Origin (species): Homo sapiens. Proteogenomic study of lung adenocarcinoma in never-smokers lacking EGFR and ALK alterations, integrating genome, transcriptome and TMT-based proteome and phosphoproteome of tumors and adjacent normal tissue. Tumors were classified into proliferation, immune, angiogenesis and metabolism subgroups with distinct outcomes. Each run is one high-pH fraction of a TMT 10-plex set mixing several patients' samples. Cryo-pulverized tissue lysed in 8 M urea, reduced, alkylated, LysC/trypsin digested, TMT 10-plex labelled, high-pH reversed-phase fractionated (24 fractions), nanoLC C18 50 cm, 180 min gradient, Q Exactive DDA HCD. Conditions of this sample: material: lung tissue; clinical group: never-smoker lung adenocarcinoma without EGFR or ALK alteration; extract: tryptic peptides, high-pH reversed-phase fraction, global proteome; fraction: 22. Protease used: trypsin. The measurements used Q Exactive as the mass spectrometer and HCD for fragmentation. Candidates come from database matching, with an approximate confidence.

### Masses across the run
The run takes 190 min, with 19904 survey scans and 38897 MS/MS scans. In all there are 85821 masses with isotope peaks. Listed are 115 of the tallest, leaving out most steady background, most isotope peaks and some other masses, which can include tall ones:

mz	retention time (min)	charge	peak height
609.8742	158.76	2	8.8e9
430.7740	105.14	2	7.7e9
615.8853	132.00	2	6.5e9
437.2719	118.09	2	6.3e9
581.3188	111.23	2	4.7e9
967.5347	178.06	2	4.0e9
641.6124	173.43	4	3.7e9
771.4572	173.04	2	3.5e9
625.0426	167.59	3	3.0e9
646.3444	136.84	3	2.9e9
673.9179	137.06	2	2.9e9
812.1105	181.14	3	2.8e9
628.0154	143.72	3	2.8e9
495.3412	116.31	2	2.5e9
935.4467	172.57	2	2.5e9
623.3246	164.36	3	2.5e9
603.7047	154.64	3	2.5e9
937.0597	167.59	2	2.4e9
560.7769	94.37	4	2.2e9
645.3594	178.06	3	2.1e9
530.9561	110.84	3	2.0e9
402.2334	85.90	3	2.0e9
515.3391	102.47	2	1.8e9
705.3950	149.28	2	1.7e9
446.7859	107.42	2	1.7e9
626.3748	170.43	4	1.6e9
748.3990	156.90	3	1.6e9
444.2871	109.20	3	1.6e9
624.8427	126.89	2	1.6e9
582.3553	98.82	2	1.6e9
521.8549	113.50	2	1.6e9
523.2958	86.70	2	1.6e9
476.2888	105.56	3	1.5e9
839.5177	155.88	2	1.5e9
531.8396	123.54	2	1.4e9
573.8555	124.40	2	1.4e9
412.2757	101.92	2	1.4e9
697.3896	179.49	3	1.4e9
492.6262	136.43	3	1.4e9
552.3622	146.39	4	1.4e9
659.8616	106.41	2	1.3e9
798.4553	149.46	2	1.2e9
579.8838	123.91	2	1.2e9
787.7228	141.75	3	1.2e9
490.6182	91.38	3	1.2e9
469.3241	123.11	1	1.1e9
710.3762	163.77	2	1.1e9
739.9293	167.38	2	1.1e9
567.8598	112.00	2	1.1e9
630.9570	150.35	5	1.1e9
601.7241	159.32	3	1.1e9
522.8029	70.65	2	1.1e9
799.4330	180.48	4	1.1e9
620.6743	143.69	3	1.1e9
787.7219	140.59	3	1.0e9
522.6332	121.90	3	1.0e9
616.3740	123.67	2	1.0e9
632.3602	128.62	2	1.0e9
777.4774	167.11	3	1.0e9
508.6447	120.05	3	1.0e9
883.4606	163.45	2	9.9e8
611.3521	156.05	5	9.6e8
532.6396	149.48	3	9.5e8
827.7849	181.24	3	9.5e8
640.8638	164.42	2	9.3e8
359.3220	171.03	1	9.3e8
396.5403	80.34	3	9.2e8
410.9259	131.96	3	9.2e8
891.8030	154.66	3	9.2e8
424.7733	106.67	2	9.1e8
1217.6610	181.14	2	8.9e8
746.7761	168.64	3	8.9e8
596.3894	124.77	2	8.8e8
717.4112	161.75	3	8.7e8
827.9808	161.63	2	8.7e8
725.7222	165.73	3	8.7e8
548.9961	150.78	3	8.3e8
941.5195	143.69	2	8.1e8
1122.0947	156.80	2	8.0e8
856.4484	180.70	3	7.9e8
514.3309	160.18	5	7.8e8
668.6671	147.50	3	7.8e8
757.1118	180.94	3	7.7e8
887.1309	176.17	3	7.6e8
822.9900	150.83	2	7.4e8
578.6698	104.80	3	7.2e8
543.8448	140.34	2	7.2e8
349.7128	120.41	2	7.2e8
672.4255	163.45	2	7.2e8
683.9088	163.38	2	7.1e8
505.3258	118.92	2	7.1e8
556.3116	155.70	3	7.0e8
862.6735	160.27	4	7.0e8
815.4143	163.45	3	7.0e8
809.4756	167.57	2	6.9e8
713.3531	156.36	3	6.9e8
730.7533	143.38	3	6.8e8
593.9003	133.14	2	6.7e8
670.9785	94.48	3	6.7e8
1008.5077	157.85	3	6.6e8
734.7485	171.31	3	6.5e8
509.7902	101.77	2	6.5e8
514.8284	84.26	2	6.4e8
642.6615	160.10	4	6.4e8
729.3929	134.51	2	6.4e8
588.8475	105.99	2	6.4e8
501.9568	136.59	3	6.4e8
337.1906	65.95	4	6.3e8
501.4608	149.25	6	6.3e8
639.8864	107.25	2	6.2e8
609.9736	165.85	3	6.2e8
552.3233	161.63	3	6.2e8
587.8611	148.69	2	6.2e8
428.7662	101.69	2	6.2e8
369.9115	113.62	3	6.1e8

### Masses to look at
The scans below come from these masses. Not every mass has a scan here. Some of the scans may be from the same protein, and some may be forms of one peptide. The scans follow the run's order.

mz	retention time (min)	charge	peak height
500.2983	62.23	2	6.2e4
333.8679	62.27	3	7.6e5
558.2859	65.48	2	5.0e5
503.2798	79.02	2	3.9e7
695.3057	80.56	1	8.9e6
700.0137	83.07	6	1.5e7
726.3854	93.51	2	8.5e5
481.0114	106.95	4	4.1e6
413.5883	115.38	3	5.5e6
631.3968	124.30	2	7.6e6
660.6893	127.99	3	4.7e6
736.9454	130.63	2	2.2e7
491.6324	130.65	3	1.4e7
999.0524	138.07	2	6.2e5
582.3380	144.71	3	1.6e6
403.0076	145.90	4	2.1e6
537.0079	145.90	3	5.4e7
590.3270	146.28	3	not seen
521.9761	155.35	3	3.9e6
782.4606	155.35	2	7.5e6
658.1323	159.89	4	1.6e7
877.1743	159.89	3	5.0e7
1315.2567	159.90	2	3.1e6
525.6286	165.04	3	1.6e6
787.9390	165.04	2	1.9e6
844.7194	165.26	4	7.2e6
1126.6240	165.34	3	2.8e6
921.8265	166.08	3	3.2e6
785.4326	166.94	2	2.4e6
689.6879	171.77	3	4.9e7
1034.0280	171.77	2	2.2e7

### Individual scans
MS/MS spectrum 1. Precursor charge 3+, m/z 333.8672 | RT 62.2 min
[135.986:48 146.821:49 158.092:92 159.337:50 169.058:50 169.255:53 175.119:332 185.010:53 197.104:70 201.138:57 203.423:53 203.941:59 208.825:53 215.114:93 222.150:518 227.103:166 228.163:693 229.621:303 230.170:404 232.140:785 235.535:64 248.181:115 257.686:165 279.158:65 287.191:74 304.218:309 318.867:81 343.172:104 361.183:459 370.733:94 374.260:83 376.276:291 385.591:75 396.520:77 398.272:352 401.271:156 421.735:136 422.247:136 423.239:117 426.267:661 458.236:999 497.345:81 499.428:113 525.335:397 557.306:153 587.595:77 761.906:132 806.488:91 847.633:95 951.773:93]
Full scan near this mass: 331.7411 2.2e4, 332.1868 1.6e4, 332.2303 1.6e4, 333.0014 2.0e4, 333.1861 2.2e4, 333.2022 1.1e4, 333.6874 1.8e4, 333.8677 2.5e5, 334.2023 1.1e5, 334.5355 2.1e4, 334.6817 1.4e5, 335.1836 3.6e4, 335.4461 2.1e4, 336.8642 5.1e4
Fragment matches: 158.092 is y1-NH3 | 175.119 is y1 | 215.114 is y2-NH3 | 222.150 is b2++ | 227.103 is internal PE | 229.621 is y4++ | 230.170 is whole tag | 232.140 is y2 | 279.158 is y5++ | 287.191 is b1 | 343.172 is y3-H2O | 361.183 is y3 | 426.267 is b2-NH3 | 458.236 is y4 | 525.335 is b3-NH3 | 557.306 is y5
ID: [TMT6plex]-GRVPEGR (prob. 0.99)
Protein: Calcium/calmodulin-dependent protein kinase type II subunit gamma (CAMK2G, Q13555) (or a close relative)

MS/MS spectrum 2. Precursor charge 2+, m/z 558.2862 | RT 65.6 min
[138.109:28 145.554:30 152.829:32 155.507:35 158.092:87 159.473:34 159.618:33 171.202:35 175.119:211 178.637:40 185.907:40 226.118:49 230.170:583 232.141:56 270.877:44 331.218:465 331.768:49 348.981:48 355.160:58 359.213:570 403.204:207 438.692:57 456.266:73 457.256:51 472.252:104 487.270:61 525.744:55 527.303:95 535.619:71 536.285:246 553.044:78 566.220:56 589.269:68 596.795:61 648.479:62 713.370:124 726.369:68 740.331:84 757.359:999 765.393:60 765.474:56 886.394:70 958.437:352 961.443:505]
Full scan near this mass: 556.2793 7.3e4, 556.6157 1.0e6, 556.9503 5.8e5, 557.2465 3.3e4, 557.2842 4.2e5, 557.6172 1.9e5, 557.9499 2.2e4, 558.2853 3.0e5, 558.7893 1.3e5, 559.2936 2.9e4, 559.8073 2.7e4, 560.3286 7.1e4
Fragment matches: 158.092 is y1-NH3 | 175.119 is y1 | 226.118 is internal PAG | 230.170 is whole tag | 232.141 is y2 | 331.218 is a1 | 355.160 is internal PAGE | 359.213 is b1 | 403.204 is y4 | 456.266 is b2 | 527.303 is b3 | 589.269 is y6 | 713.370 is b5 | 740.331 is y8-NH3 | 757.359 is y8
ID: [TMT6plex]-EPAGENGGR (prob. 0.99)
Protein: NADPH--cytochrome P450 reductase (POR, P16435)

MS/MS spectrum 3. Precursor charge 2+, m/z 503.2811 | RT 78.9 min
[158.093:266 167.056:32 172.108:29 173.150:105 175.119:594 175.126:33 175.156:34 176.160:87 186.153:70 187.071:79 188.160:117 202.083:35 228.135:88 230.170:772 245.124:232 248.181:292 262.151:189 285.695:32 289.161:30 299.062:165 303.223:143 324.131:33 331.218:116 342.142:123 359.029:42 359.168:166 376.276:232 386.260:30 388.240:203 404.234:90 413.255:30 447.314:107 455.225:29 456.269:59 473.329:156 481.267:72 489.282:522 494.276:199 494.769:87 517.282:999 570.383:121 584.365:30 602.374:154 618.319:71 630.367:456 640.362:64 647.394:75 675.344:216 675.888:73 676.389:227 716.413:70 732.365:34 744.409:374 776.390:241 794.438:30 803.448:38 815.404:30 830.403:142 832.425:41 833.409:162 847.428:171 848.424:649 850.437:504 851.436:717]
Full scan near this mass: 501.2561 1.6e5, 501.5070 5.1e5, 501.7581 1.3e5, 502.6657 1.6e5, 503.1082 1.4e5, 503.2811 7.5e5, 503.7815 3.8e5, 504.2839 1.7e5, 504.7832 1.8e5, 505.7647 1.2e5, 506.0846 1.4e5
Fragment matches: 158.093 is y1-NH3 | 175.119 is y1 | 187.071 is internal GE | 202.083 is internal NS | 228.135 is internal LN | 230.170 is whole tag | 245.124 is y2-NH3 | 262.151 is y2 | 303.223 is a1 | 331.218 is b1 | 359.168 is y3-NH3 | 388.240 is b2 | 489.282 is y4 | 494.276 is prec-H2O++ | 494.769 is prec-NH3++ | 517.282 is b3 | 602.374 is a4 | 618.319 is y5 | 630.367 is b4 | 675.344 is y6 | 716.413 is a5 | 744.409 is b5
ID: [TMT6plex]-TGELNSR (prob. 0.99)
Protein: Antigen peptide transporter 2 (TAP2, Q03519)

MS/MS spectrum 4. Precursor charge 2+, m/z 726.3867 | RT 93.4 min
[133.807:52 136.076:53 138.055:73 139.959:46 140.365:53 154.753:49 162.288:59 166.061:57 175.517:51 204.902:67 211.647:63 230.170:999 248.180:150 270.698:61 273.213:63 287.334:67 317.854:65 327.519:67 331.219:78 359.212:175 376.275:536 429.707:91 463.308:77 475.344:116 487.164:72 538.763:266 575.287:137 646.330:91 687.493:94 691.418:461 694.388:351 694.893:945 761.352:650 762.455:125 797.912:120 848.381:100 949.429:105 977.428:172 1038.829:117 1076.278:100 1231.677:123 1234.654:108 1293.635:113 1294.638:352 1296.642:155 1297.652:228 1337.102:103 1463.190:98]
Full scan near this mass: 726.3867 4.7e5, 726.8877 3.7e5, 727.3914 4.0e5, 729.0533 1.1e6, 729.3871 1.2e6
Fragment matches: 230.170 is whole tag | 331.219 is a1 | 359.212 is b1 | 376.275 is y1 | 475.344 is y2 | 575.287 is b3 | 646.330 is b4 | 691.418 is y4 | 761.352 is b5 | 848.381 is b6 | 949.429 is a7 | 977.428 is b7
ID: [TMT6plex]-ESEADSEVK[TMT6plex] (prob. 0.99)
Protein: Threonine--tRNA ligase 2, cytoplasmic (TARS3, A2RTX5)

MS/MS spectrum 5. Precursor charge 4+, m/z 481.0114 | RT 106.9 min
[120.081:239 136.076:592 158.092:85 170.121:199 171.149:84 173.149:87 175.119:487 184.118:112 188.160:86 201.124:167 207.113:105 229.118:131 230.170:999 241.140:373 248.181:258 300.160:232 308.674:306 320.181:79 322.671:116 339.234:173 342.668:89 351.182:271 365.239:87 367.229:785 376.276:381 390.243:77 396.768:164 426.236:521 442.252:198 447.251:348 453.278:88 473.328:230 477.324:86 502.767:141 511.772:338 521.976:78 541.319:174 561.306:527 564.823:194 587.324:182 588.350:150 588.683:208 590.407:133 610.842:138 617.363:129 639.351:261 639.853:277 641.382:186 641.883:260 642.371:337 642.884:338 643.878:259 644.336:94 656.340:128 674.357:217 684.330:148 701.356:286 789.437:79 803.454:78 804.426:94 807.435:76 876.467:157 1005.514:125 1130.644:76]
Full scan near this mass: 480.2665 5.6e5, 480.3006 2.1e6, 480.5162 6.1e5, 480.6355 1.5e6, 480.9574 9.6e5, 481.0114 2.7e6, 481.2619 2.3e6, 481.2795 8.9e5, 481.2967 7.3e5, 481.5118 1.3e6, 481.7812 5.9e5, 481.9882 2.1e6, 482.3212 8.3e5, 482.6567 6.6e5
Fragment matches: 120.081 is immonium F | 136.076 is immonium Y | 158.092 is y1-NH3 | 175.119 is y1 | 184.118 is b1++ | 201.124 is internal TV | 229.118 is internal VE | 230.170 is whole tag | 241.140 is b2++ | 320.181 is y11++++ | 322.671 is b3++ | 339.234 is a1 | 342.668 is b4-NH3++ | 351.182 is b4++ | 367.229 is b1 | 442.252 is y3-NH3 | 447.251 is y7++ | 453.278 is a2 | 502.767 is y8-H2O++ | 511.772 is y8++ | 541.319 is y4-NH3 | 561.306 is y9++ | 610.842 is y10++ | 639.351 is y11++ | 639.853 is y11++ M+1 | 641.382 is y5-H2O | 642.371 is y5-NH3 | 644.336 is b3 | 684.330 is b4-NH3 | 701.356 is b4 | 789.437 is y6-NH3 | 876.467 is y7-NH3 | 1005.514 is y8-NH3
ID: [TMT6plex]-HNYGVVESFTVQRR (prob. 0.99)
Protein: HLA class II histocompatibility antigen, DRB1 beta chain (HLA-DRB1, P01911)

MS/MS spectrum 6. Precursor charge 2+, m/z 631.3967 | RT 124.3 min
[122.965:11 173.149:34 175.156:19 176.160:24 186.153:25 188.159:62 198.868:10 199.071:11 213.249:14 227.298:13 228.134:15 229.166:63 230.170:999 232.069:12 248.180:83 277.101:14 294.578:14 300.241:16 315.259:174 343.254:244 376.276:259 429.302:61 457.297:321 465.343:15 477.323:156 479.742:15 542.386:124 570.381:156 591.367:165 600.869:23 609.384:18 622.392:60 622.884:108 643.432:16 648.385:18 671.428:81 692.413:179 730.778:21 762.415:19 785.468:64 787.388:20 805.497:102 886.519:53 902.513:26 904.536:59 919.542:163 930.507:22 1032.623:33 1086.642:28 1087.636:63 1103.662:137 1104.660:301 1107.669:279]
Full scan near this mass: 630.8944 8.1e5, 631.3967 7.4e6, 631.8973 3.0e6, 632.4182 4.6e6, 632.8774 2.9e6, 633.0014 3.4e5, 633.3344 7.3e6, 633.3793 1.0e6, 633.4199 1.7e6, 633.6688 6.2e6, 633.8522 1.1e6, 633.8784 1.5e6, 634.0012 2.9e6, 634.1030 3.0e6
Fragment matches: 228.134 is internal NL | 230.170 is whole tag | 315.259 is a1 | 343.254 is b1 | 376.276 is y1 | 429.302 is a2 | 457.297 is b2 | 477.323 is y2 | 542.386 is a3 | 570.381 is b3 | 591.367 is y3 | 622.392 is prec-H2O++ | 622.884 is prec-NH3++ | 643.432 is a4 | 671.428 is b4 | 692.413 is y4 | 785.468 is b5 | 805.497 is y5 | 886.519 is b6 | 902.513 is y6-NH3 | 919.542 is y6
ID: [TMT6plex]-LNLTNTK[TMT6plex] (prob. 0.99)
Protein: Integrator complex subunit 3 (INTS3, Q68E01)

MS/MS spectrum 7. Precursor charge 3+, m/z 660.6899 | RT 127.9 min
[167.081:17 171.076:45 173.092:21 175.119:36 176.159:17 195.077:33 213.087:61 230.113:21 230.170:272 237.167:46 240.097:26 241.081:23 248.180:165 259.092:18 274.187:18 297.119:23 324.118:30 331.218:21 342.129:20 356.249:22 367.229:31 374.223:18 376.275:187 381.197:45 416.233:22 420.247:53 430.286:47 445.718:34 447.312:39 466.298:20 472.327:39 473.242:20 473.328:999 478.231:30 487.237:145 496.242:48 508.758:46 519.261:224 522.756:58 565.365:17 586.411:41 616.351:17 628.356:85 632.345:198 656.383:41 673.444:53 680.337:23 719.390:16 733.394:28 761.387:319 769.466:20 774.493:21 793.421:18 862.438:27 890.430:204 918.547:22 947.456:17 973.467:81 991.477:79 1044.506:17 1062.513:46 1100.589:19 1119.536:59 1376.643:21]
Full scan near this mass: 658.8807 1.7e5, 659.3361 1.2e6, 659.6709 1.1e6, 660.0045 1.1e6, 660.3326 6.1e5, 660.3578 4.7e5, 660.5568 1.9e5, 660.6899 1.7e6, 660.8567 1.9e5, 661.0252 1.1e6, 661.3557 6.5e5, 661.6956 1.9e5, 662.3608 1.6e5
Fragment matches: 173.092 is internal TA | 230.113 is internal TAG | 230.170 is whole tag | 237.167 is y2++ | 241.081 is internal EE-H2O | 259.092 is internal EE | 376.275 is y1 | 473.328 is y2 | 519.261 is b3 | 586.411 is y3 | 632.345 is b4 | 673.444 is y4 | 733.394 is a5 | 761.387 is b5 | 774.493 is y5 | 862.438 is a6 | 890.430 is b6 | 918.547 is y7 | 973.467 is b7-H2O | 991.477 is b7 | 1044.506 is b8-H2O | 1062.513 is b8 | 1119.536 is b9 | 1376.643 is b12-H2O
ID: [TMT6plex]-SSDLEETAGSTSIPK[TMT6plex] (prob. 0.99)
Protein: Nucleolar protein 56 (NOP56, O00567)

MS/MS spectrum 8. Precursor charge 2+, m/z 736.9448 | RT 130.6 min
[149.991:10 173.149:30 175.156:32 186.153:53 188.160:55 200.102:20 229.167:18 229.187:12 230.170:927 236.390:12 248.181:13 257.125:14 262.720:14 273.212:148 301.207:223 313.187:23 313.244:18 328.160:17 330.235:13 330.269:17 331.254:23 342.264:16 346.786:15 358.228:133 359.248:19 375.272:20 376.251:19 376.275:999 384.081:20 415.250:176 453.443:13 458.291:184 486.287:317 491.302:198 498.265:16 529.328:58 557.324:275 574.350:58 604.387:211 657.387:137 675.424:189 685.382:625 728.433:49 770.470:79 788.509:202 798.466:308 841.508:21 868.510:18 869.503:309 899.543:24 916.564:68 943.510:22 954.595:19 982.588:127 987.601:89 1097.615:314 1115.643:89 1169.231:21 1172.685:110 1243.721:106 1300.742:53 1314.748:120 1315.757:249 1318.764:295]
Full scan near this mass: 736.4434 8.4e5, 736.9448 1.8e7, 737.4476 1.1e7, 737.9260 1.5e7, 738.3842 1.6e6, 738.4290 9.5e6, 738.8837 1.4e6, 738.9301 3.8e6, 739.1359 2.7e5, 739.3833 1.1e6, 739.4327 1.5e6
Fragment matches: 200.102 is internal AQ | 230.170 is whole tag | 257.125 is internal GGAA | 273.212 is a1 | 301.207 is b1 | 313.187 is internal AQL | 328.160 is internal GAAQ | 330.235 is a2 | 358.228 is b2 | 359.248 is y1-NH3 | 376.275 is y1 | 415.250 is b3 | 458.291 is a4 | 486.287 is b4 | 491.302 is y2 | 529.328 is a5 | 557.324 is b5 | 604.387 is y3 | 657.387 is a6 | 675.424 is y4 | 685.382 is b6 | 728.433 is prec-NH3++ | 770.470 is a7 | 788.509 is y5 | 798.466 is b7 | 841.508 is a8 | 869.503 is b8 | 899.543 is y6-NH3 | 916.564 is y6 | 954.595 is a9 | 982.588 is b9 | 987.601 is y7 | 1097.615 is b10 | 1172.685 is y10
ID: [TMT6plex]-AGGAAQLALDK[TMT6plex] (prob. 0.99)
Protein: Very long-chain specific acyl-CoA dehydrogenase, mitochondrial (ACADVL, P49748)

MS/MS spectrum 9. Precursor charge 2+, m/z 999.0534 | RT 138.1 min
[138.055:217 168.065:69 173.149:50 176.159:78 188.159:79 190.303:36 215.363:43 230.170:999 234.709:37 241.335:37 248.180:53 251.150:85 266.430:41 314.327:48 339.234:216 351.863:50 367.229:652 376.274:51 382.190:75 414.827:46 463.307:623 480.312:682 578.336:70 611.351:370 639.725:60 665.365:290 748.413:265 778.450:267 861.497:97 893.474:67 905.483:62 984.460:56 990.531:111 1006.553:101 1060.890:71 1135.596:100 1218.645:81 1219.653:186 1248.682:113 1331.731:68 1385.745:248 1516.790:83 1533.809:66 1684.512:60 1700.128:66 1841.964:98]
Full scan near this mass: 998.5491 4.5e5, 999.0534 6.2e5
Fragment matches: 230.170 is whole tag | 251.150 is internal HL | 339.234 is a1 | 367.229 is b1 | 376.274 is y1 | 382.190 is internal LMH | 463.307 is y2 | 480.312 is b2 | 578.336 is y3 | 611.351 is b3 | 665.365 is y4 | 748.413 is b4 | 778.450 is y5 | 861.497 is b5 | 893.474 is y6 | 990.531 is b6 | 1006.553 is y7 | 1135.596 is y8 | 1218.645 is b8 | 1219.653 is b8 M+1 | 1248.682 is y9 | 1331.731 is b9 | 1385.745 is y10 | 1516.790 is y11 | 1533.809 is b11
ID: [TMT6plex]-HLMHLELDISDSK[TMT6plex] at M+1 (prob. 0.99)
Protein: NADPH--cytochrome P450 reductase (POR, P16435)

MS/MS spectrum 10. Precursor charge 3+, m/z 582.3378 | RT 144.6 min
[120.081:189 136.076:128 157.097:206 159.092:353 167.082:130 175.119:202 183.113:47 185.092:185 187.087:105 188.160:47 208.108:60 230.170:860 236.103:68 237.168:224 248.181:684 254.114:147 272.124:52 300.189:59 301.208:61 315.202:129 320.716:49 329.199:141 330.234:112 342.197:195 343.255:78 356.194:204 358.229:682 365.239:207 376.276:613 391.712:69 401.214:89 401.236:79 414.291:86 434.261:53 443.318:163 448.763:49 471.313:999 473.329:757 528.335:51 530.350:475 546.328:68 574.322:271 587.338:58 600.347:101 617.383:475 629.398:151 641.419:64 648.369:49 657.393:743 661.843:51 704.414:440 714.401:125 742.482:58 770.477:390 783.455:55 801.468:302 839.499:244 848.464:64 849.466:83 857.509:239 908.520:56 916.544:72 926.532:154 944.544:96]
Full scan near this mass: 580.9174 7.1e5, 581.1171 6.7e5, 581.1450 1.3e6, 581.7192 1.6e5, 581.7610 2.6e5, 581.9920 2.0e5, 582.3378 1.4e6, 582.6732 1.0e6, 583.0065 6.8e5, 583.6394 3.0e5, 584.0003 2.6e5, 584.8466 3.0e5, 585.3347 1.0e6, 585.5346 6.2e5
Fragment matches: 157.097 is internal SP-CO | 159.092 is immonium W | 167.082 is internal SP-H2O | 185.092 is internal SP | 230.170 is whole tag | 237.168 is y2++ | 254.114 is internal SSP-H2O | 272.124 is internal SSP | 300.189 is y4-H2O++ | 330.234 is a1 | 358.229 is b1 | 376.276 is y1 | 401.236 is y6++ | 443.318 is a2 | 471.313 is b2 | 473.329 is y2 | 530.350 is y3 | 617.383 is y4 | 629.398 is a3 | 657.393 is b3 | 704.414 is y5 | 742.482 is a4 | 770.477 is b4 | 783.455 is y6-H2O | 801.468 is y6 | 839.499 is b5-H2O | 857.509 is b5 | 916.544 is a6 | 926.532 is b6-H2O | 944.544 is b6
ID: [TMT6plex]-QIWLSSPSSGPK[TMT6plex] (prob. 0.99)
Protein: Frataxin, mitochondrial (FXN, Q16595)

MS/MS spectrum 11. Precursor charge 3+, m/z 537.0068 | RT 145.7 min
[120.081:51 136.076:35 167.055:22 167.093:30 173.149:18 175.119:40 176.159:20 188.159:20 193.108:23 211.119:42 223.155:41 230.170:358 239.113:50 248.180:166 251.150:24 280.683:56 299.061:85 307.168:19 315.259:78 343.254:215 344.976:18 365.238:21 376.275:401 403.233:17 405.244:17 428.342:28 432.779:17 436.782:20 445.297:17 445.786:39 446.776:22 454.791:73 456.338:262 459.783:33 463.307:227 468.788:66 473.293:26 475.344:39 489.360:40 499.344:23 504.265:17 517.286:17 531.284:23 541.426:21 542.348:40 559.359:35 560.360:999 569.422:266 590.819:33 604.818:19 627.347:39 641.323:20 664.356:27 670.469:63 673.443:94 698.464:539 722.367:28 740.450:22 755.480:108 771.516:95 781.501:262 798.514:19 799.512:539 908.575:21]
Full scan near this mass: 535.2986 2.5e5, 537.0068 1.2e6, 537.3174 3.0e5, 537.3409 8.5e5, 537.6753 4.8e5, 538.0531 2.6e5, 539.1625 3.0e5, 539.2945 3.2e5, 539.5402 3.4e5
Fragment matches: 211.119 is internal TH-CO | 223.155 is y2-H2O++ | 230.170 is whole tag | 239.113 is internal TH | 251.150 is internal HL | 280.683 is y3++ | 315.259 is a1 | 343.254 is b1 | 376.275 is y1 | 428.342 is a2 | 445.297 is y2-H2O | 456.338 is b2 | 459.783 is b6-H2O++ | 463.307 is y2 | 468.788 is b6++ | 541.426 is a3 | 542.348 is y3-H2O | 560.360 is y3 | 569.422 is b3 | 670.469 is a4 | 673.443 is y4 | 698.464 is b4 | 771.516 is a5 | 781.501 is b5-H2O | 799.512 is b5
ID: [TMT6plex]-LLLETHLPSK[TMT6plex] (prob. 0.99)
Protein: Nucleolar protein 56 (NOP56, O00567)

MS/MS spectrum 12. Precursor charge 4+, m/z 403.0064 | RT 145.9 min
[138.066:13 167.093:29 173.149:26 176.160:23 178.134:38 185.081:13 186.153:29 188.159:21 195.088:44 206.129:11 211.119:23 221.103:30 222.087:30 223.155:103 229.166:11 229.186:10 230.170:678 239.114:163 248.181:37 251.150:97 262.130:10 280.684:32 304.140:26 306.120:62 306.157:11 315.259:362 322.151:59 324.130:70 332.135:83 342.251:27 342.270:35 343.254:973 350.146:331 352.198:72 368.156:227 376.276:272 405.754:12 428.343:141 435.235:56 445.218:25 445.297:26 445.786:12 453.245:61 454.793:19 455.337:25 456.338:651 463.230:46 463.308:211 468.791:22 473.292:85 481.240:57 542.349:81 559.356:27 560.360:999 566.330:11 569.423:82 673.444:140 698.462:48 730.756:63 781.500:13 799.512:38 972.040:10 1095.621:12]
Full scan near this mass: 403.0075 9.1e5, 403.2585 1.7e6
The same neutral mass as scan 11, in a different charge state and at about the same time. Recurring here: scan 11's b4, b5, b6++, y1, y2, y3, y3++ and y4.
Fragment matches: 211.119 is internal TH-CO | 221.103 is internal TH-H2O | 223.155 is y2-H2O++ | 230.170 is whole tag | 239.114 is internal TH | 251.150 is internal HL | 280.684 is y3++ | 315.259 is a1 | 343.254 is b1 | 350.146 is internal ETH-H2O | 352.198 is internal THL | 368.156 is internal ETH | 376.276 is y1 | 405.754 is y5++ | 428.343 is a2 | 435.235 is internal HLPS | 445.297 is y2-H2O | 456.338 is b2 | 463.308 is y2 | 468.791 is b6++ | 481.240 is internal LETH | 542.349 is y3-H2O | 560.360 is y3 | 569.423 is b3 | 673.444 is y4 | 698.462 is b4 | 781.500 is b5-H2O | 799.512 is b5
ID: [TMT6plex]-LLLETHLPSK[TMT6plex] (prob. 0.99)
Protein: Nucleolar protein 56 (NOP56, O00567)

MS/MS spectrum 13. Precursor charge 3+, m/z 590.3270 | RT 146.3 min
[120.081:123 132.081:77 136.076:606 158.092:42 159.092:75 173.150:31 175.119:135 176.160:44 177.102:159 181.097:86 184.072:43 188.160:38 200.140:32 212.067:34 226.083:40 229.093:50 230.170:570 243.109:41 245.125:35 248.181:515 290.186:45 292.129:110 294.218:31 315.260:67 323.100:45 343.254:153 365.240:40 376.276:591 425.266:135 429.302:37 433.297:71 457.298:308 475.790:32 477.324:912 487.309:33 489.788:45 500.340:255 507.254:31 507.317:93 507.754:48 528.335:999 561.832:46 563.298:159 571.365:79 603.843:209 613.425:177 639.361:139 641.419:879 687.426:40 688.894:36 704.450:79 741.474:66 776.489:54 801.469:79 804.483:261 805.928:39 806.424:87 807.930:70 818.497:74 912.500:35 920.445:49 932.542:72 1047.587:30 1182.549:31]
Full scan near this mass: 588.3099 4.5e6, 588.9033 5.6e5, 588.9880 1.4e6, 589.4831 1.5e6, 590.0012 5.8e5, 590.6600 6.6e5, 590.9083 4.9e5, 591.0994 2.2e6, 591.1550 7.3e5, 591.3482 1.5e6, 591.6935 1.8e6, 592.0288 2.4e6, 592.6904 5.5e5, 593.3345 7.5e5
Fragment matches: 120.081 is immonium F | 158.092 is y1-NH3 | 175.119 is y1 | 230.170 is whole tag | 245.125 is y2-NH3 | 294.218 is b1++ | 425.266 is b3++ | 489.788 is b4++ | 563.298 is y5 | 603.843 is b6++ | 639.361 is b7++ | 688.894 is b8++ | 920.445 is y8 | 1182.549 is y10
ID: [TMT6plex]-K[TMT6plex]FDELDAVMSR (prob. 0.90)
Protein: MARVEL domain-containing protein 2 (MARVELD2, Q8N4S9)

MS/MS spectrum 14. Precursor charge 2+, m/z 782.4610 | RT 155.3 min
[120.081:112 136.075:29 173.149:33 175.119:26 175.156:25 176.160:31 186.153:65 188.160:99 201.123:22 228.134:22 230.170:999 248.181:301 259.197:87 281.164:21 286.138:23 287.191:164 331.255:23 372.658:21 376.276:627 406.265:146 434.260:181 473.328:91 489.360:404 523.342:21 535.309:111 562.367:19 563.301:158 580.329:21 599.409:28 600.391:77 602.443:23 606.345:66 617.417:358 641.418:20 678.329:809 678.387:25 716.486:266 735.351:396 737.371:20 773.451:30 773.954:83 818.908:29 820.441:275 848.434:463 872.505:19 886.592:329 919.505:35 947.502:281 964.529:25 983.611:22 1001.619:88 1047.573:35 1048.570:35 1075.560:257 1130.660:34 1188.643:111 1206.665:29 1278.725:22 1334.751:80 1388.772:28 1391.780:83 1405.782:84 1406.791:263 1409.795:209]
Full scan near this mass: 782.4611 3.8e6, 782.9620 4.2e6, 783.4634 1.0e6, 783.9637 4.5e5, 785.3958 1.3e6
Fragment matches: 120.081 is immonium F | 228.134 is internal VQ | 230.170 is whole tag | 259.197 is a1 | 286.138 is internal DGI | 287.191 is b1 | 376.276 is y1 | 406.265 is a2 | 434.260 is b2 | 489.360 is y2 | 535.309 is a3 | 563.301 is b3 | 599.409 is y3-H2O | 600.391 is y3-NH3 | 617.417 is y3 | 678.329 is b4 | 716.486 is y4 | 735.351 is b5 | 773.451 is prec-H2O++ | 773.954 is prec-NH3++ | 820.441 is a6 | 848.434 is b6 | 886.592 is y6 | 919.505 is a7 | 947.502 is b7 | 983.611 is y7-H2O | 1001.619 is y7 | 1047.573 is a8 | 1048.570 is a8 M+1 | 1075.560 is b8 | 1130.660 is y8 | 1188.643 is b9
ID: [TMT6plex]-GFEDGIVQLK[TMT6plex] (prob. 0.99)
Protein: NFU1 iron-sulfur cluster scaffold homolog, mitochondrial (NFU1, Q9UMS0)

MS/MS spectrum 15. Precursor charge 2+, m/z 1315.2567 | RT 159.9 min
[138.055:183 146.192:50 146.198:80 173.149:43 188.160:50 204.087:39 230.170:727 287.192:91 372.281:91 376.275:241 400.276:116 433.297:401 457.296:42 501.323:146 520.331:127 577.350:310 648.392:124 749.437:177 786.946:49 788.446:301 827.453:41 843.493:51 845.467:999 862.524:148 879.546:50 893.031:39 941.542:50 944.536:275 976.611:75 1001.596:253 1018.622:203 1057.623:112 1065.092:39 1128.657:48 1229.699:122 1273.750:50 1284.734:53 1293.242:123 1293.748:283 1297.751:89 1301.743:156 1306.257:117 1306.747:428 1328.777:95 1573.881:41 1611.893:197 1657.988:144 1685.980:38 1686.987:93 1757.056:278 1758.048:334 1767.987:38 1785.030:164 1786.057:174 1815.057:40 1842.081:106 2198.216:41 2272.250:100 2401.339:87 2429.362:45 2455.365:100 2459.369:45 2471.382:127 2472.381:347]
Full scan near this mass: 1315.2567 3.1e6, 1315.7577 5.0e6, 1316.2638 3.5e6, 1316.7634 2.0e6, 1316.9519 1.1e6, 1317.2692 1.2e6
Fragment matches: 230.170 is whole tag | 287.192 is b1 | 372.281 is a2 | 376.275 is y1 | 400.276 is b2 | 433.297 is y2 | 501.323 is b3 | 520.331 is y3 | 577.350 is y4 | 648.392 is b4 | 749.437 is b5 | 786.946 is b13++ | 788.446 is y6 | 827.453 is y7-H2O | 843.493 is b14++ | 845.467 is y7 | 862.524 is b6 | 893.031 is b15++ | 944.536 is y8 | 1001.596 is b7-NH3 | 1018.622 is b7 | 1057.623 is y9 | 1065.092 is y19++ | 1128.657 is y10 | 1229.699 is y11 | 1273.750 is a10 | 1301.743 is b10 | 1306.257 is prec-H2O++ | 1306.747 is prec-NH3++ | 1328.777 is y12 | 1611.893 is y15 | 1657.988 is a14 | 1685.980 is b14 | 1757.056 is a15 | 1758.048 is a15 M+1 | 1767.987 is y16 | 1785.030 is b15 | 1842.081 is b16
ID: [TMT6plex]-GLTFTLRPGEVTALVGPNGSGK[TMT6plex] (prob. 0.99)
Protein: Antigen peptide transporter 2 (TAP2, Q03519) (or a close relative)

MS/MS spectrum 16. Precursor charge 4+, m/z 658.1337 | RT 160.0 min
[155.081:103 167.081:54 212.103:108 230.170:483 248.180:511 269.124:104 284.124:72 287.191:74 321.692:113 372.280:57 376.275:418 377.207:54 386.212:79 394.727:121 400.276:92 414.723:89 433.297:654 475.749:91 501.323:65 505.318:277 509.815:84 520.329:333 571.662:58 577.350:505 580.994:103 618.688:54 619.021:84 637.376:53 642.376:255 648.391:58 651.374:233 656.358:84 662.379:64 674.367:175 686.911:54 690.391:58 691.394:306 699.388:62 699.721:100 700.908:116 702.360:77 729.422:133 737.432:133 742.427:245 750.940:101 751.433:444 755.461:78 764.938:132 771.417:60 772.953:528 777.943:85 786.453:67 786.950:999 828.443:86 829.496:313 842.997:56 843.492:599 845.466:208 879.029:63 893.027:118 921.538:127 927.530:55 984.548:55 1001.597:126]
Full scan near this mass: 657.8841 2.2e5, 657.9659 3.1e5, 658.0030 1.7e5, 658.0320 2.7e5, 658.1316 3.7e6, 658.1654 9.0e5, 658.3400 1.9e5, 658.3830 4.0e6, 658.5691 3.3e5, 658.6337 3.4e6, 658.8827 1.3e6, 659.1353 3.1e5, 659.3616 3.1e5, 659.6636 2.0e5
Same neutral mass as scan 15, at another charge and at about the same time. The peaks in common include that scan's b13++, b14++, b15++, y1, y2, y3, y4 and y7.
Fragment matches: 155.081 is internal PG | 212.103 is internal PN | 230.170 is whole tag | 269.124 is internal GPN | 284.124 is internal PGE | 287.191 is b1 | 372.280 is a2 | 376.275 is y1 | 386.212 is y6-NH3++ | 394.727 is y6++ | 400.276 is b2 | 414.723 is y7-NH3++ | 433.297 is y2 | 501.323 is b3 | 509.815 is b7++ | 520.329 is y3 | 577.350 is y4 | 648.391 is b4 | 651.374 is b10++ | 674.367 is y5-NH3 | 691.394 is y5 | 700.908 is b11++ | 742.427 is b12-H2O++ | 751.433 is b12++ | 771.417 is y6-NH3 | 777.943 is b13-H2O++ | 786.950 is b13++ | 828.443 is y7-NH3 | 843.492 is b14++ | 845.466 is y7 | 893.027 is b15++ | 921.538 is b16++ | 1001.597 is b7-NH3
ID: [TMT6plex]-GLTFTLRPGEVTALVGPNGSGK[TMT6plex] (prob. 0.99)
Protein: Antigen peptide transporter 2 (TAP2, Q03519) (or a close relative)

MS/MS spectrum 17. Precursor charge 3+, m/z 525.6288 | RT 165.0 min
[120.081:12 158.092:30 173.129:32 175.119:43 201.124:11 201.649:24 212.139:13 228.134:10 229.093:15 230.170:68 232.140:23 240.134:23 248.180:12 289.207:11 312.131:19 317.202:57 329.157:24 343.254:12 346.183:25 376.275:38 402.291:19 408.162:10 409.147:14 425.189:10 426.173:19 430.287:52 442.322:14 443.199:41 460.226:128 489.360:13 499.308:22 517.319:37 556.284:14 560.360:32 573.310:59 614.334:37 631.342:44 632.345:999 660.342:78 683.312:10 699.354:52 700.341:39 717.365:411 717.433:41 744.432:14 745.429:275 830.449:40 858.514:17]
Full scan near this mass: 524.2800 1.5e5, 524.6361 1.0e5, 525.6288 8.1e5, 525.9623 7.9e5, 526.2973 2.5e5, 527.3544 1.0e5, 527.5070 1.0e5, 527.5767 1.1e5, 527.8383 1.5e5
Fragment matches: 158.092 is y1-NH3 | 173.129 is internal IS-CO | 175.119 is y1 | 201.124 is internal IS | 228.134 is internal LN | 229.093 is internal NN | 230.170 is whole tag | 232.140 is y2 | 289.207 is a1 | 317.202 is b1 | 329.157 is y3-NH3 | 346.183 is y3 | 402.291 is a2 | 430.287 is b2 | 443.199 is y4-NH3 | 460.226 is y4 | 499.308 is b3-H2O | 517.319 is b3 | 556.284 is y5-NH3 | 573.310 is y5 | 614.334 is b4-H2O | 632.345 is b4 | 660.342 is y6 | 699.354 is y7-H2O | 700.341 is y7-NH3 | 717.365 is y7 | 717.433 is a5 | 745.429 is b5 | 830.449 is y8 | 858.514 is b6
ID: [TMT6plex]-SISDLIGSLNNGR (prob. 0.99)
Protein: DNA repair endonuclease XPF (ERCC4, Q92889)

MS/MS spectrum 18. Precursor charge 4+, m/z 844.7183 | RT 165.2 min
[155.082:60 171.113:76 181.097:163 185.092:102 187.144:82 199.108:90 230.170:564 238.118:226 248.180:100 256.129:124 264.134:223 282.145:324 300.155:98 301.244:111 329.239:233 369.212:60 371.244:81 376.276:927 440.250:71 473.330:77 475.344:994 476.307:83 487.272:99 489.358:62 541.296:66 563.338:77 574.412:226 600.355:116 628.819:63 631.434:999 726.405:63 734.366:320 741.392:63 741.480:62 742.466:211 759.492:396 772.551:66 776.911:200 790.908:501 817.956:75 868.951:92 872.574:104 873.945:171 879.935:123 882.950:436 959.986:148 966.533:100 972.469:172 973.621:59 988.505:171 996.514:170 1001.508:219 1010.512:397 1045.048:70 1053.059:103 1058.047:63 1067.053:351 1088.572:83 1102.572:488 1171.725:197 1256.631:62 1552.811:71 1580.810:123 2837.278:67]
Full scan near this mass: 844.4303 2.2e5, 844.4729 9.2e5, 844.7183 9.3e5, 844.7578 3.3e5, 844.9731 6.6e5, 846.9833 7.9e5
Fragment matches: 155.082 is internal PG | 171.113 is internal PT-CO | 181.097 is internal PT-H2O | 185.092 is internal PS | 199.108 is internal PT | 230.170 is whole tag | 238.118 is internal PGT-H2O | 256.129 is internal PGT | 264.134 is internal PSP-H2O | 282.145 is internal PSP | 300.155 is internal PTT | 301.244 is a1 | 329.239 is b1 | 369.212 is internal PGTL | 376.276 is y1 | 440.250 is internal PGTLA | 475.344 is y2 | 476.307 is b2 | 541.296 is internal PTTLQ | 563.338 is b3 | 574.412 is y3 | 628.819 is b8++ | 631.434 is y4 | 726.405 is b4 | 734.366 is b10++ | 742.466 is y5-NH3 | 759.492 is y5 | 790.908 is b11++ | 872.574 is y6 | 873.945 is b13-H2O++ | 882.950 is b13++ | 959.986 is b15++ | 972.469 is b6 | 973.621 is y7 | 1001.508 is b16-H2O++ | 1010.512 is b16++ | 1058.047 is b17-H2O++ | 1067.053 is b17++ | 1102.572 is b18++ | 1171.725 is y9 | 1256.631 is b8 | 1552.811 is a11 | 1580.810 is b11
ID: [TMT6plex]-VFSYMDRQPNLPSPGTLAPTTLQGVVK[TMT6plex] at M+1 (prob. 0.99)
Protein: Antigen peptide transporter 2 (TAP2, Q03519)

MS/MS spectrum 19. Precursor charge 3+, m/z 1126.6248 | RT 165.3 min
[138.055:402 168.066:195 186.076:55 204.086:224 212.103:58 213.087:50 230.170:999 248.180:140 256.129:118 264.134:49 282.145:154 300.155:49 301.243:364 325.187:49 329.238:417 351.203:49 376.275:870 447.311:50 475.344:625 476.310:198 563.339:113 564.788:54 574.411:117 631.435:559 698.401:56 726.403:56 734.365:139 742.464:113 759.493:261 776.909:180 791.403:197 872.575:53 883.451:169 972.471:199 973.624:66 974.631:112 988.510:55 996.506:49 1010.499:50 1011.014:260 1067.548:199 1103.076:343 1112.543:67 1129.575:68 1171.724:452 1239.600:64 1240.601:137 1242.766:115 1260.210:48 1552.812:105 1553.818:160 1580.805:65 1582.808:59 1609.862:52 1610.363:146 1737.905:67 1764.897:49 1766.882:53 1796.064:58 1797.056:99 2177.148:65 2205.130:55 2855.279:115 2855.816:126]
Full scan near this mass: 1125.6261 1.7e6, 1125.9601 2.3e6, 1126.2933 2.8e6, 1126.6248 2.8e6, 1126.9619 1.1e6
Fragment matches: 213.087 is internal PN[Deamidated] | 230.170 is whole tag | 256.129 is internal PGT | 264.134 is internal PSP-H2O | 282.145 is internal PSP | 300.155 is internal PTT | 301.243 is a1 | 329.238 is b1 | 376.275 is y1 | 475.344 is y2 | 476.310 is b2 | 563.339 is b3 | 564.788 is b7++ | 574.411 is y3 | 631.435 is y4 | 726.403 is b4 | 742.464 is y5-NH3 | 759.493 is y5 | 791.403 is b11++ | 872.575 is y6 | 883.451 is b13++ | 972.471 is b6 | 973.624 is y7 | 974.631 is y7 M+1 | 1011.014 is b16++ | 1067.548 is b17++ | 1103.076 is b18++ | 1171.724 is y9 | 1239.600 is b8-NH3 | 1240.601 is b8-NH3 M+1 | 1242.766 is y10 | 1260.210 is y22++ | 2205.130 is b18
ID: [TMT6plex]-VFSYMDRQPN[Deamidated]LPSPGTLAPTTLQGVVK[TMT6plex] at M+2 (prob. 0.55) / [TMT6plex]-VFSYMDRQ[Deamidated]PNLPSPGTLAPTTLQGVVK[TMT6plex] at M+2 (prob. 0.30) / anything else (prob. 0.15)
Protein: Antigen peptide transporter 2 (TAP2, Q03519)

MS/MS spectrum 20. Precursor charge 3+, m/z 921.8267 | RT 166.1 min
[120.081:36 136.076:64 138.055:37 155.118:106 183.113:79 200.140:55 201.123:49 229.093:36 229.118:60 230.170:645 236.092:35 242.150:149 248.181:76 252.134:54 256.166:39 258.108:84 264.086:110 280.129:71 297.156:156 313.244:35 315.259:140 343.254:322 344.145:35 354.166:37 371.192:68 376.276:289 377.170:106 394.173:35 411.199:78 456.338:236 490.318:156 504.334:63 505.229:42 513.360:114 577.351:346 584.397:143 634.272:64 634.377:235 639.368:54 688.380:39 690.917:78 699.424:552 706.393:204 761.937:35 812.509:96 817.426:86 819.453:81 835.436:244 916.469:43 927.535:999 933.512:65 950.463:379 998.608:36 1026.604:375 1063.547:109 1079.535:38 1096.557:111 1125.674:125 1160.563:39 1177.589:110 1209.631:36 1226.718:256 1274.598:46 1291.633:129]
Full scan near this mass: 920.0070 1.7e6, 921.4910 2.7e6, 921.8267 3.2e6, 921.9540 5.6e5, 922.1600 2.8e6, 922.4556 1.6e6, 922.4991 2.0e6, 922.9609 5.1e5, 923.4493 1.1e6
Fragment matches: 183.113 is internal SL-H2O | 201.123 is internal SL | 229.093 is internal NN | 229.118 is internal DL | 230.170 is whole tag | 242.150 is internal LGA | 315.259 is a1 | 343.254 is b1 | 344.145 is internal DLD | 376.276 is y1 | 456.338 is b2 | 490.318 is y2 | 513.360 is b3 | 577.351 is y3 | 584.397 is b4 | 688.380 is y4-H2O | 699.424 is b5 | 706.393 is y4 | 812.509 is b6 | 817.426 is y5-H2O | 835.436 is y5 | 927.535 is b7 | 950.463 is y6 | 998.608 is a8 | 1026.604 is b8 | 1063.547 is y7 | 1125.674 is b9 | 1160.563 is y8-NH3 | 1177.589 is y8 | 1274.598 is y9-NH3 | 1291.633 is y9
ID: [TMT6plex]-ILGADLDVVM[Oxidation]SLNNLDEESNK[TMT6plex] (prob. 0.90)
Protein: NADPH--cytochrome P450 reductase (POR, P16435)

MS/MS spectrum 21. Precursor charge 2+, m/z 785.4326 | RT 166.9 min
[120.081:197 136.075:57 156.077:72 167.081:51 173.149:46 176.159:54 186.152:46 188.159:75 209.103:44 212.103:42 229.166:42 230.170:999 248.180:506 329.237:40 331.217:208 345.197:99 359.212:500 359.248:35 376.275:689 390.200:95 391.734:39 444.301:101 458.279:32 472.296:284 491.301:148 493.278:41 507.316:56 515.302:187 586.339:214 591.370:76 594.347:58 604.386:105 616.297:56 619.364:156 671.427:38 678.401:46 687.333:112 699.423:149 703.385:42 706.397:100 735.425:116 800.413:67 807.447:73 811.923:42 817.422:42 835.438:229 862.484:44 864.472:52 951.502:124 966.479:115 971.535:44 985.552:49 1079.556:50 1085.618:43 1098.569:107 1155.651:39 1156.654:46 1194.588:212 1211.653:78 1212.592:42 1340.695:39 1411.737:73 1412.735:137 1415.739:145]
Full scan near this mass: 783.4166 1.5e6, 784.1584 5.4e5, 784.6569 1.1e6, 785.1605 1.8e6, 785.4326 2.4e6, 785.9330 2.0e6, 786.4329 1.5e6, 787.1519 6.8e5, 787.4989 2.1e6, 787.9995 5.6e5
Fragment matches: 120.081 is immonium F | 230.170 is whole tag | 331.217 is a1 | 359.212 is b1 | 359.248 is y1-NH3 | 376.275 is y1 | 444.301 is a2 | 472.296 is b2 | 491.301 is y2 | 591.370 is a3 | 604.386 is y3 | 619.364 is b3 | 678.401 is a4 | 706.397 is b4 | 735.425 is y4 | 807.447 is a5 | 817.422 is b5-H2O | 835.438 is b5 | 864.472 is y5 | 951.502 is y6 | 966.479 is b6 | 1079.556 is b7 | 1098.569 is y7 | 1194.588 is b8 | 1211.653 is y8
ID: [TMT6plex]-ELFSEMLDK[TMT6plex] (prob. 0.99)
Protein: Intraflagellar transport protein 27 homolog (IFT27, Q9BW83)

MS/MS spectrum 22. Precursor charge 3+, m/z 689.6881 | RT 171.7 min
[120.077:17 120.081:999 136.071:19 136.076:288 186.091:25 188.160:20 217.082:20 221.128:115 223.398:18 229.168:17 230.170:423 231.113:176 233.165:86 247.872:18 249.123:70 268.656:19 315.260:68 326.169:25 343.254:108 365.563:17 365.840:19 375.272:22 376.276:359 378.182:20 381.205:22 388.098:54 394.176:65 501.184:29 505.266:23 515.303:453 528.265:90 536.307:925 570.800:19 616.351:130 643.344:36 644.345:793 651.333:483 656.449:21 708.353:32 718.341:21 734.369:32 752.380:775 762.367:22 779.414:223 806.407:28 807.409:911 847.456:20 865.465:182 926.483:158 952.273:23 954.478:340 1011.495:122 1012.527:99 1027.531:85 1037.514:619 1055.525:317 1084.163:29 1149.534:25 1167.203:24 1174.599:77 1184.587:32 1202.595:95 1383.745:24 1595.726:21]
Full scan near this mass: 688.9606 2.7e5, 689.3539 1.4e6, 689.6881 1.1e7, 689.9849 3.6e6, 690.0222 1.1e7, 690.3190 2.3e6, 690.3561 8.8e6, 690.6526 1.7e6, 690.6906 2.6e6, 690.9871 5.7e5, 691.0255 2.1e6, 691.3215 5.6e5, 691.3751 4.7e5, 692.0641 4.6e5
Fragment matches: 120.081 is immonium F | 136.076 is immonium Y | 217.082 is internal TD | 221.128 is internal FT-CO | 230.170 is whole tag | 231.113 is internal FT-H2O | 249.123 is internal FT | 268.656 is y2++ | 315.260 is a1 | 326.169 is y3++ | 343.254 is b1 | 376.276 is y1 | 515.303 is b3 | 536.307 is y2 | 616.351 is a4 | 644.345 is b4 | 651.333 is y3 | 734.369 is y4-H2O | 752.380 is y4 | 779.414 is a5 | 807.409 is b5 | 847.456 is y5-H2O | 865.465 is y5 | 926.483 is a6 | 954.478 is b6 | 1012.527 is y6 | 1027.531 is a7 | 1037.514 is b7-H2O | 1055.525 is b7 | 1174.599 is a8 | 1184.587 is b8-H2O | 1202.595 is b8
ID: [TMT6plex]-IGDEYFTFITDC[Carbamidomethyl]K[TMT6plex] (prob. 0.99)
Protein: T-complex protein 1 subunit gamma (CCT3, P49368)

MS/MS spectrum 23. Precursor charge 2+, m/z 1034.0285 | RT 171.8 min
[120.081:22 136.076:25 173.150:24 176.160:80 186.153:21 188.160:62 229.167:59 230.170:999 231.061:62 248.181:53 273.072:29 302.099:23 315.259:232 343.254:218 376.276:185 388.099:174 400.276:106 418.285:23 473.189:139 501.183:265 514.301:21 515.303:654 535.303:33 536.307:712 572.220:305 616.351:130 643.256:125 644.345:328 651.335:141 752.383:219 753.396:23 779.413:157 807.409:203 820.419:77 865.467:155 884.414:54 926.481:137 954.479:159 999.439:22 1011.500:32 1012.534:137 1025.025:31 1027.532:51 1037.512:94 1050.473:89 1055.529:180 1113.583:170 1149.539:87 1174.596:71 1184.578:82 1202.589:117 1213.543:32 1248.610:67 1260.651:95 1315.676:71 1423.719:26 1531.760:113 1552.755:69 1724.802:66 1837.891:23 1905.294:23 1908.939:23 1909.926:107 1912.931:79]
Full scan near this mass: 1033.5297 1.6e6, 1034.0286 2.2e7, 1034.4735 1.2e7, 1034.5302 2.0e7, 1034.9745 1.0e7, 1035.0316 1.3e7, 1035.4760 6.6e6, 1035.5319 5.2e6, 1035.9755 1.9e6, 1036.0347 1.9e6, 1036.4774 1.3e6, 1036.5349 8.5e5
The same neutral mass as scan 22, in a different charge state and at about the same time. The peaks in common include scan 22's b7, b8, y1, y2, y3, y4, y5 and y6.
Fragment matches: 120.081 is immonium F | 136.076 is immonium Y | 230.170 is whole tag | 302.099 is internal GDE | 315.259 is a1 | 343.254 is b1 | 376.276 is y1 | 400.276 is b2 | 515.303 is b3 | 536.307 is y2 | 616.351 is a4 | 644.345 is b4 | 651.335 is y3 | 752.383 is y4 | 779.413 is a5 | 807.409 is b5 | 865.467 is y5 | 926.481 is a6 | 954.479 is b6 | 1012.534 is y6 | 1025.025 is prec-H2O++ | 1027.532 is a7 | 1037.512 is b7-H2O | 1055.529 is b7 | 1113.583 is y7 | 1174.596 is a8 | 1184.578 is b8-H2O | 1202.589 is b8 | 1260.651 is y8 | 1315.676 is b9 | 1423.719 is y9 | 1531.760 is b11 | 1552.755 is y10 | 1724.802 is y12
ID: [TMT6plex]-IGDEYFTFITDC[Carbamidomethyl]K[TMT6plex] (prob. 0.99)
Protein: T-complex protein 1 subunit gamma (CCT3, P49368)

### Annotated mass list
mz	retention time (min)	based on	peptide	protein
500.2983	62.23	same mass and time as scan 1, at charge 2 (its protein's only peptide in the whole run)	[TMT6plex]-GRVPEGR	CAMK2G (or a close relative) (rests on one peptide)
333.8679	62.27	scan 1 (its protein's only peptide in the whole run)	[TMT6plex]-GRVPEGR	CAMK2G (or a close relative) (rests on one peptide)
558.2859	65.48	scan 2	[TMT6plex]-EPAGENGGR	POR
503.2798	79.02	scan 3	[TMT6plex]-TGELNSR	TAP2
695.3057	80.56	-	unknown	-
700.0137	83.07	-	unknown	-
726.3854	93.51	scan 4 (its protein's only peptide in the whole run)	[TMT6plex]-ESEADSEVK[TMT6plex]	TARS3 (rests on one peptide)
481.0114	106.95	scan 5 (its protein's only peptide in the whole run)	[TMT6plex]-HNYGVVESFTVQRR	HLA-DRB1 (rests on one peptide)
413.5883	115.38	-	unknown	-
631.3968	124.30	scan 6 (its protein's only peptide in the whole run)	[TMT6plex]-LNLTNTK[TMT6plex]	INTS3 (rests on one peptide)
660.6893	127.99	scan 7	[TMT6plex]-SSDLEETAGSTSIPK[TMT6plex]	NOP56
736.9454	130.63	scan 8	[TMT6plex]-AGGAAQLALDK[TMT6plex]	ACADVL
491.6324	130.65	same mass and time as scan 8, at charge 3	[TMT6plex]-AGGAAQLALDK[TMT6plex]	ACADVL
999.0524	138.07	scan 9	[TMT6plex]-HLMHLELDISDSK[TMT6plex] at M+1	POR
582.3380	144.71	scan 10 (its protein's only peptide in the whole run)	[TMT6plex]-QIWLSSPSSGPK[TMT6plex]	FXN (rests on one peptide)
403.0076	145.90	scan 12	[TMT6plex]-LLLETHLPSK[TMT6plex]	NOP56
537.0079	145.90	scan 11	[TMT6plex]-LLLETHLPSK[TMT6plex]	NOP56
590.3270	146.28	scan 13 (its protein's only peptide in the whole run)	[TMT6plex]-K[TMT6plex]FDELDAVMSR	MARVELD2 (rests on one peptide)
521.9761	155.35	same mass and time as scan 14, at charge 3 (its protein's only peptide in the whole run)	[TMT6plex]-GFEDGIVQLK[TMT6plex]	NFU1 (rests on one peptide)
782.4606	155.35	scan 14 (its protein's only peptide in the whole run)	[TMT6plex]-GFEDGIVQLK[TMT6plex]	NFU1 (rests on one peptide)
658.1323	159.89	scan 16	[TMT6plex]-GLTFTLRPGEVTALVGPNGSGK[TMT6plex]	TAP2 (or a close relative)
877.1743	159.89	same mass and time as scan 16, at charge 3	[TMT6plex]-GLTFTLRPGEVTALVGPNGSGK[TMT6plex]	TAP2 (or a close relative)
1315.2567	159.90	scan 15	[TMT6plex]-GLTFTLRPGEVTALVGPNGSGK[TMT6plex]	TAP2 (or a close relative)
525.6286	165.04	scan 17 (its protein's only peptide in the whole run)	[TMT6plex]-SISDLIGSLNNGR	ERCC4 (rests on one peptide)
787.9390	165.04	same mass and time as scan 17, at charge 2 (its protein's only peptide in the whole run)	[TMT6plex]-SISDLIGSLNNGR	ERCC4 (rests on one peptide)
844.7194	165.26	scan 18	[TMT6plex]-VFSYMDRQPNLPSPGTLAPTTLQGVVK[TMT6plex] at M+1	TAP2
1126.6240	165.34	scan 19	[TMT6plex]-VFSYMDRQPN[Deamidated]LPSPGTLAPTTLQGVVK[TMT6plex] at M+2 (uncertain)	TAP2
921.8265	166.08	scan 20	[TMT6plex]-ILGADLDVVM[Oxidation]SLNNLDEESNK[TMT6plex]	POR
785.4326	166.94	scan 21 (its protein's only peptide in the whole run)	[TMT6plex]-ELFSEMLDK[TMT6plex]	IFT27 (rests on one peptide)
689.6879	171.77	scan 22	[TMT6plex]-IGDEYFTFITDC[Carbamidomethyl]K[TMT6plex]	CCT3
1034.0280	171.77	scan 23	[TMT6plex]-IGDEYFTFITDC[Carbamidomethyl]K[TMT6plex]	CCT3

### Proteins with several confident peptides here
- Scans 2, 9 and 20: 3 peptides of NADPH--cytochrome P450 reductase (POR, P16435). These scans cover residues 299-311, 337-357 and 498-506 of its 677 residues.
- Scans 3, 15, 16, 18 and 19: 3 peptides of Antigen peptide transporter 2 (TAP2, Q03519). These scans cover residues 246-252, 443-469 and 488-509 of its 686 residues. 1 of the peptides could also come from a close relative.
- Scans 7, 11 and 12: 2 peptides of Nucleolar protein 56 (NOP56, O00567). These scans cover residues 78-87 and 519-533 of its 594 residues.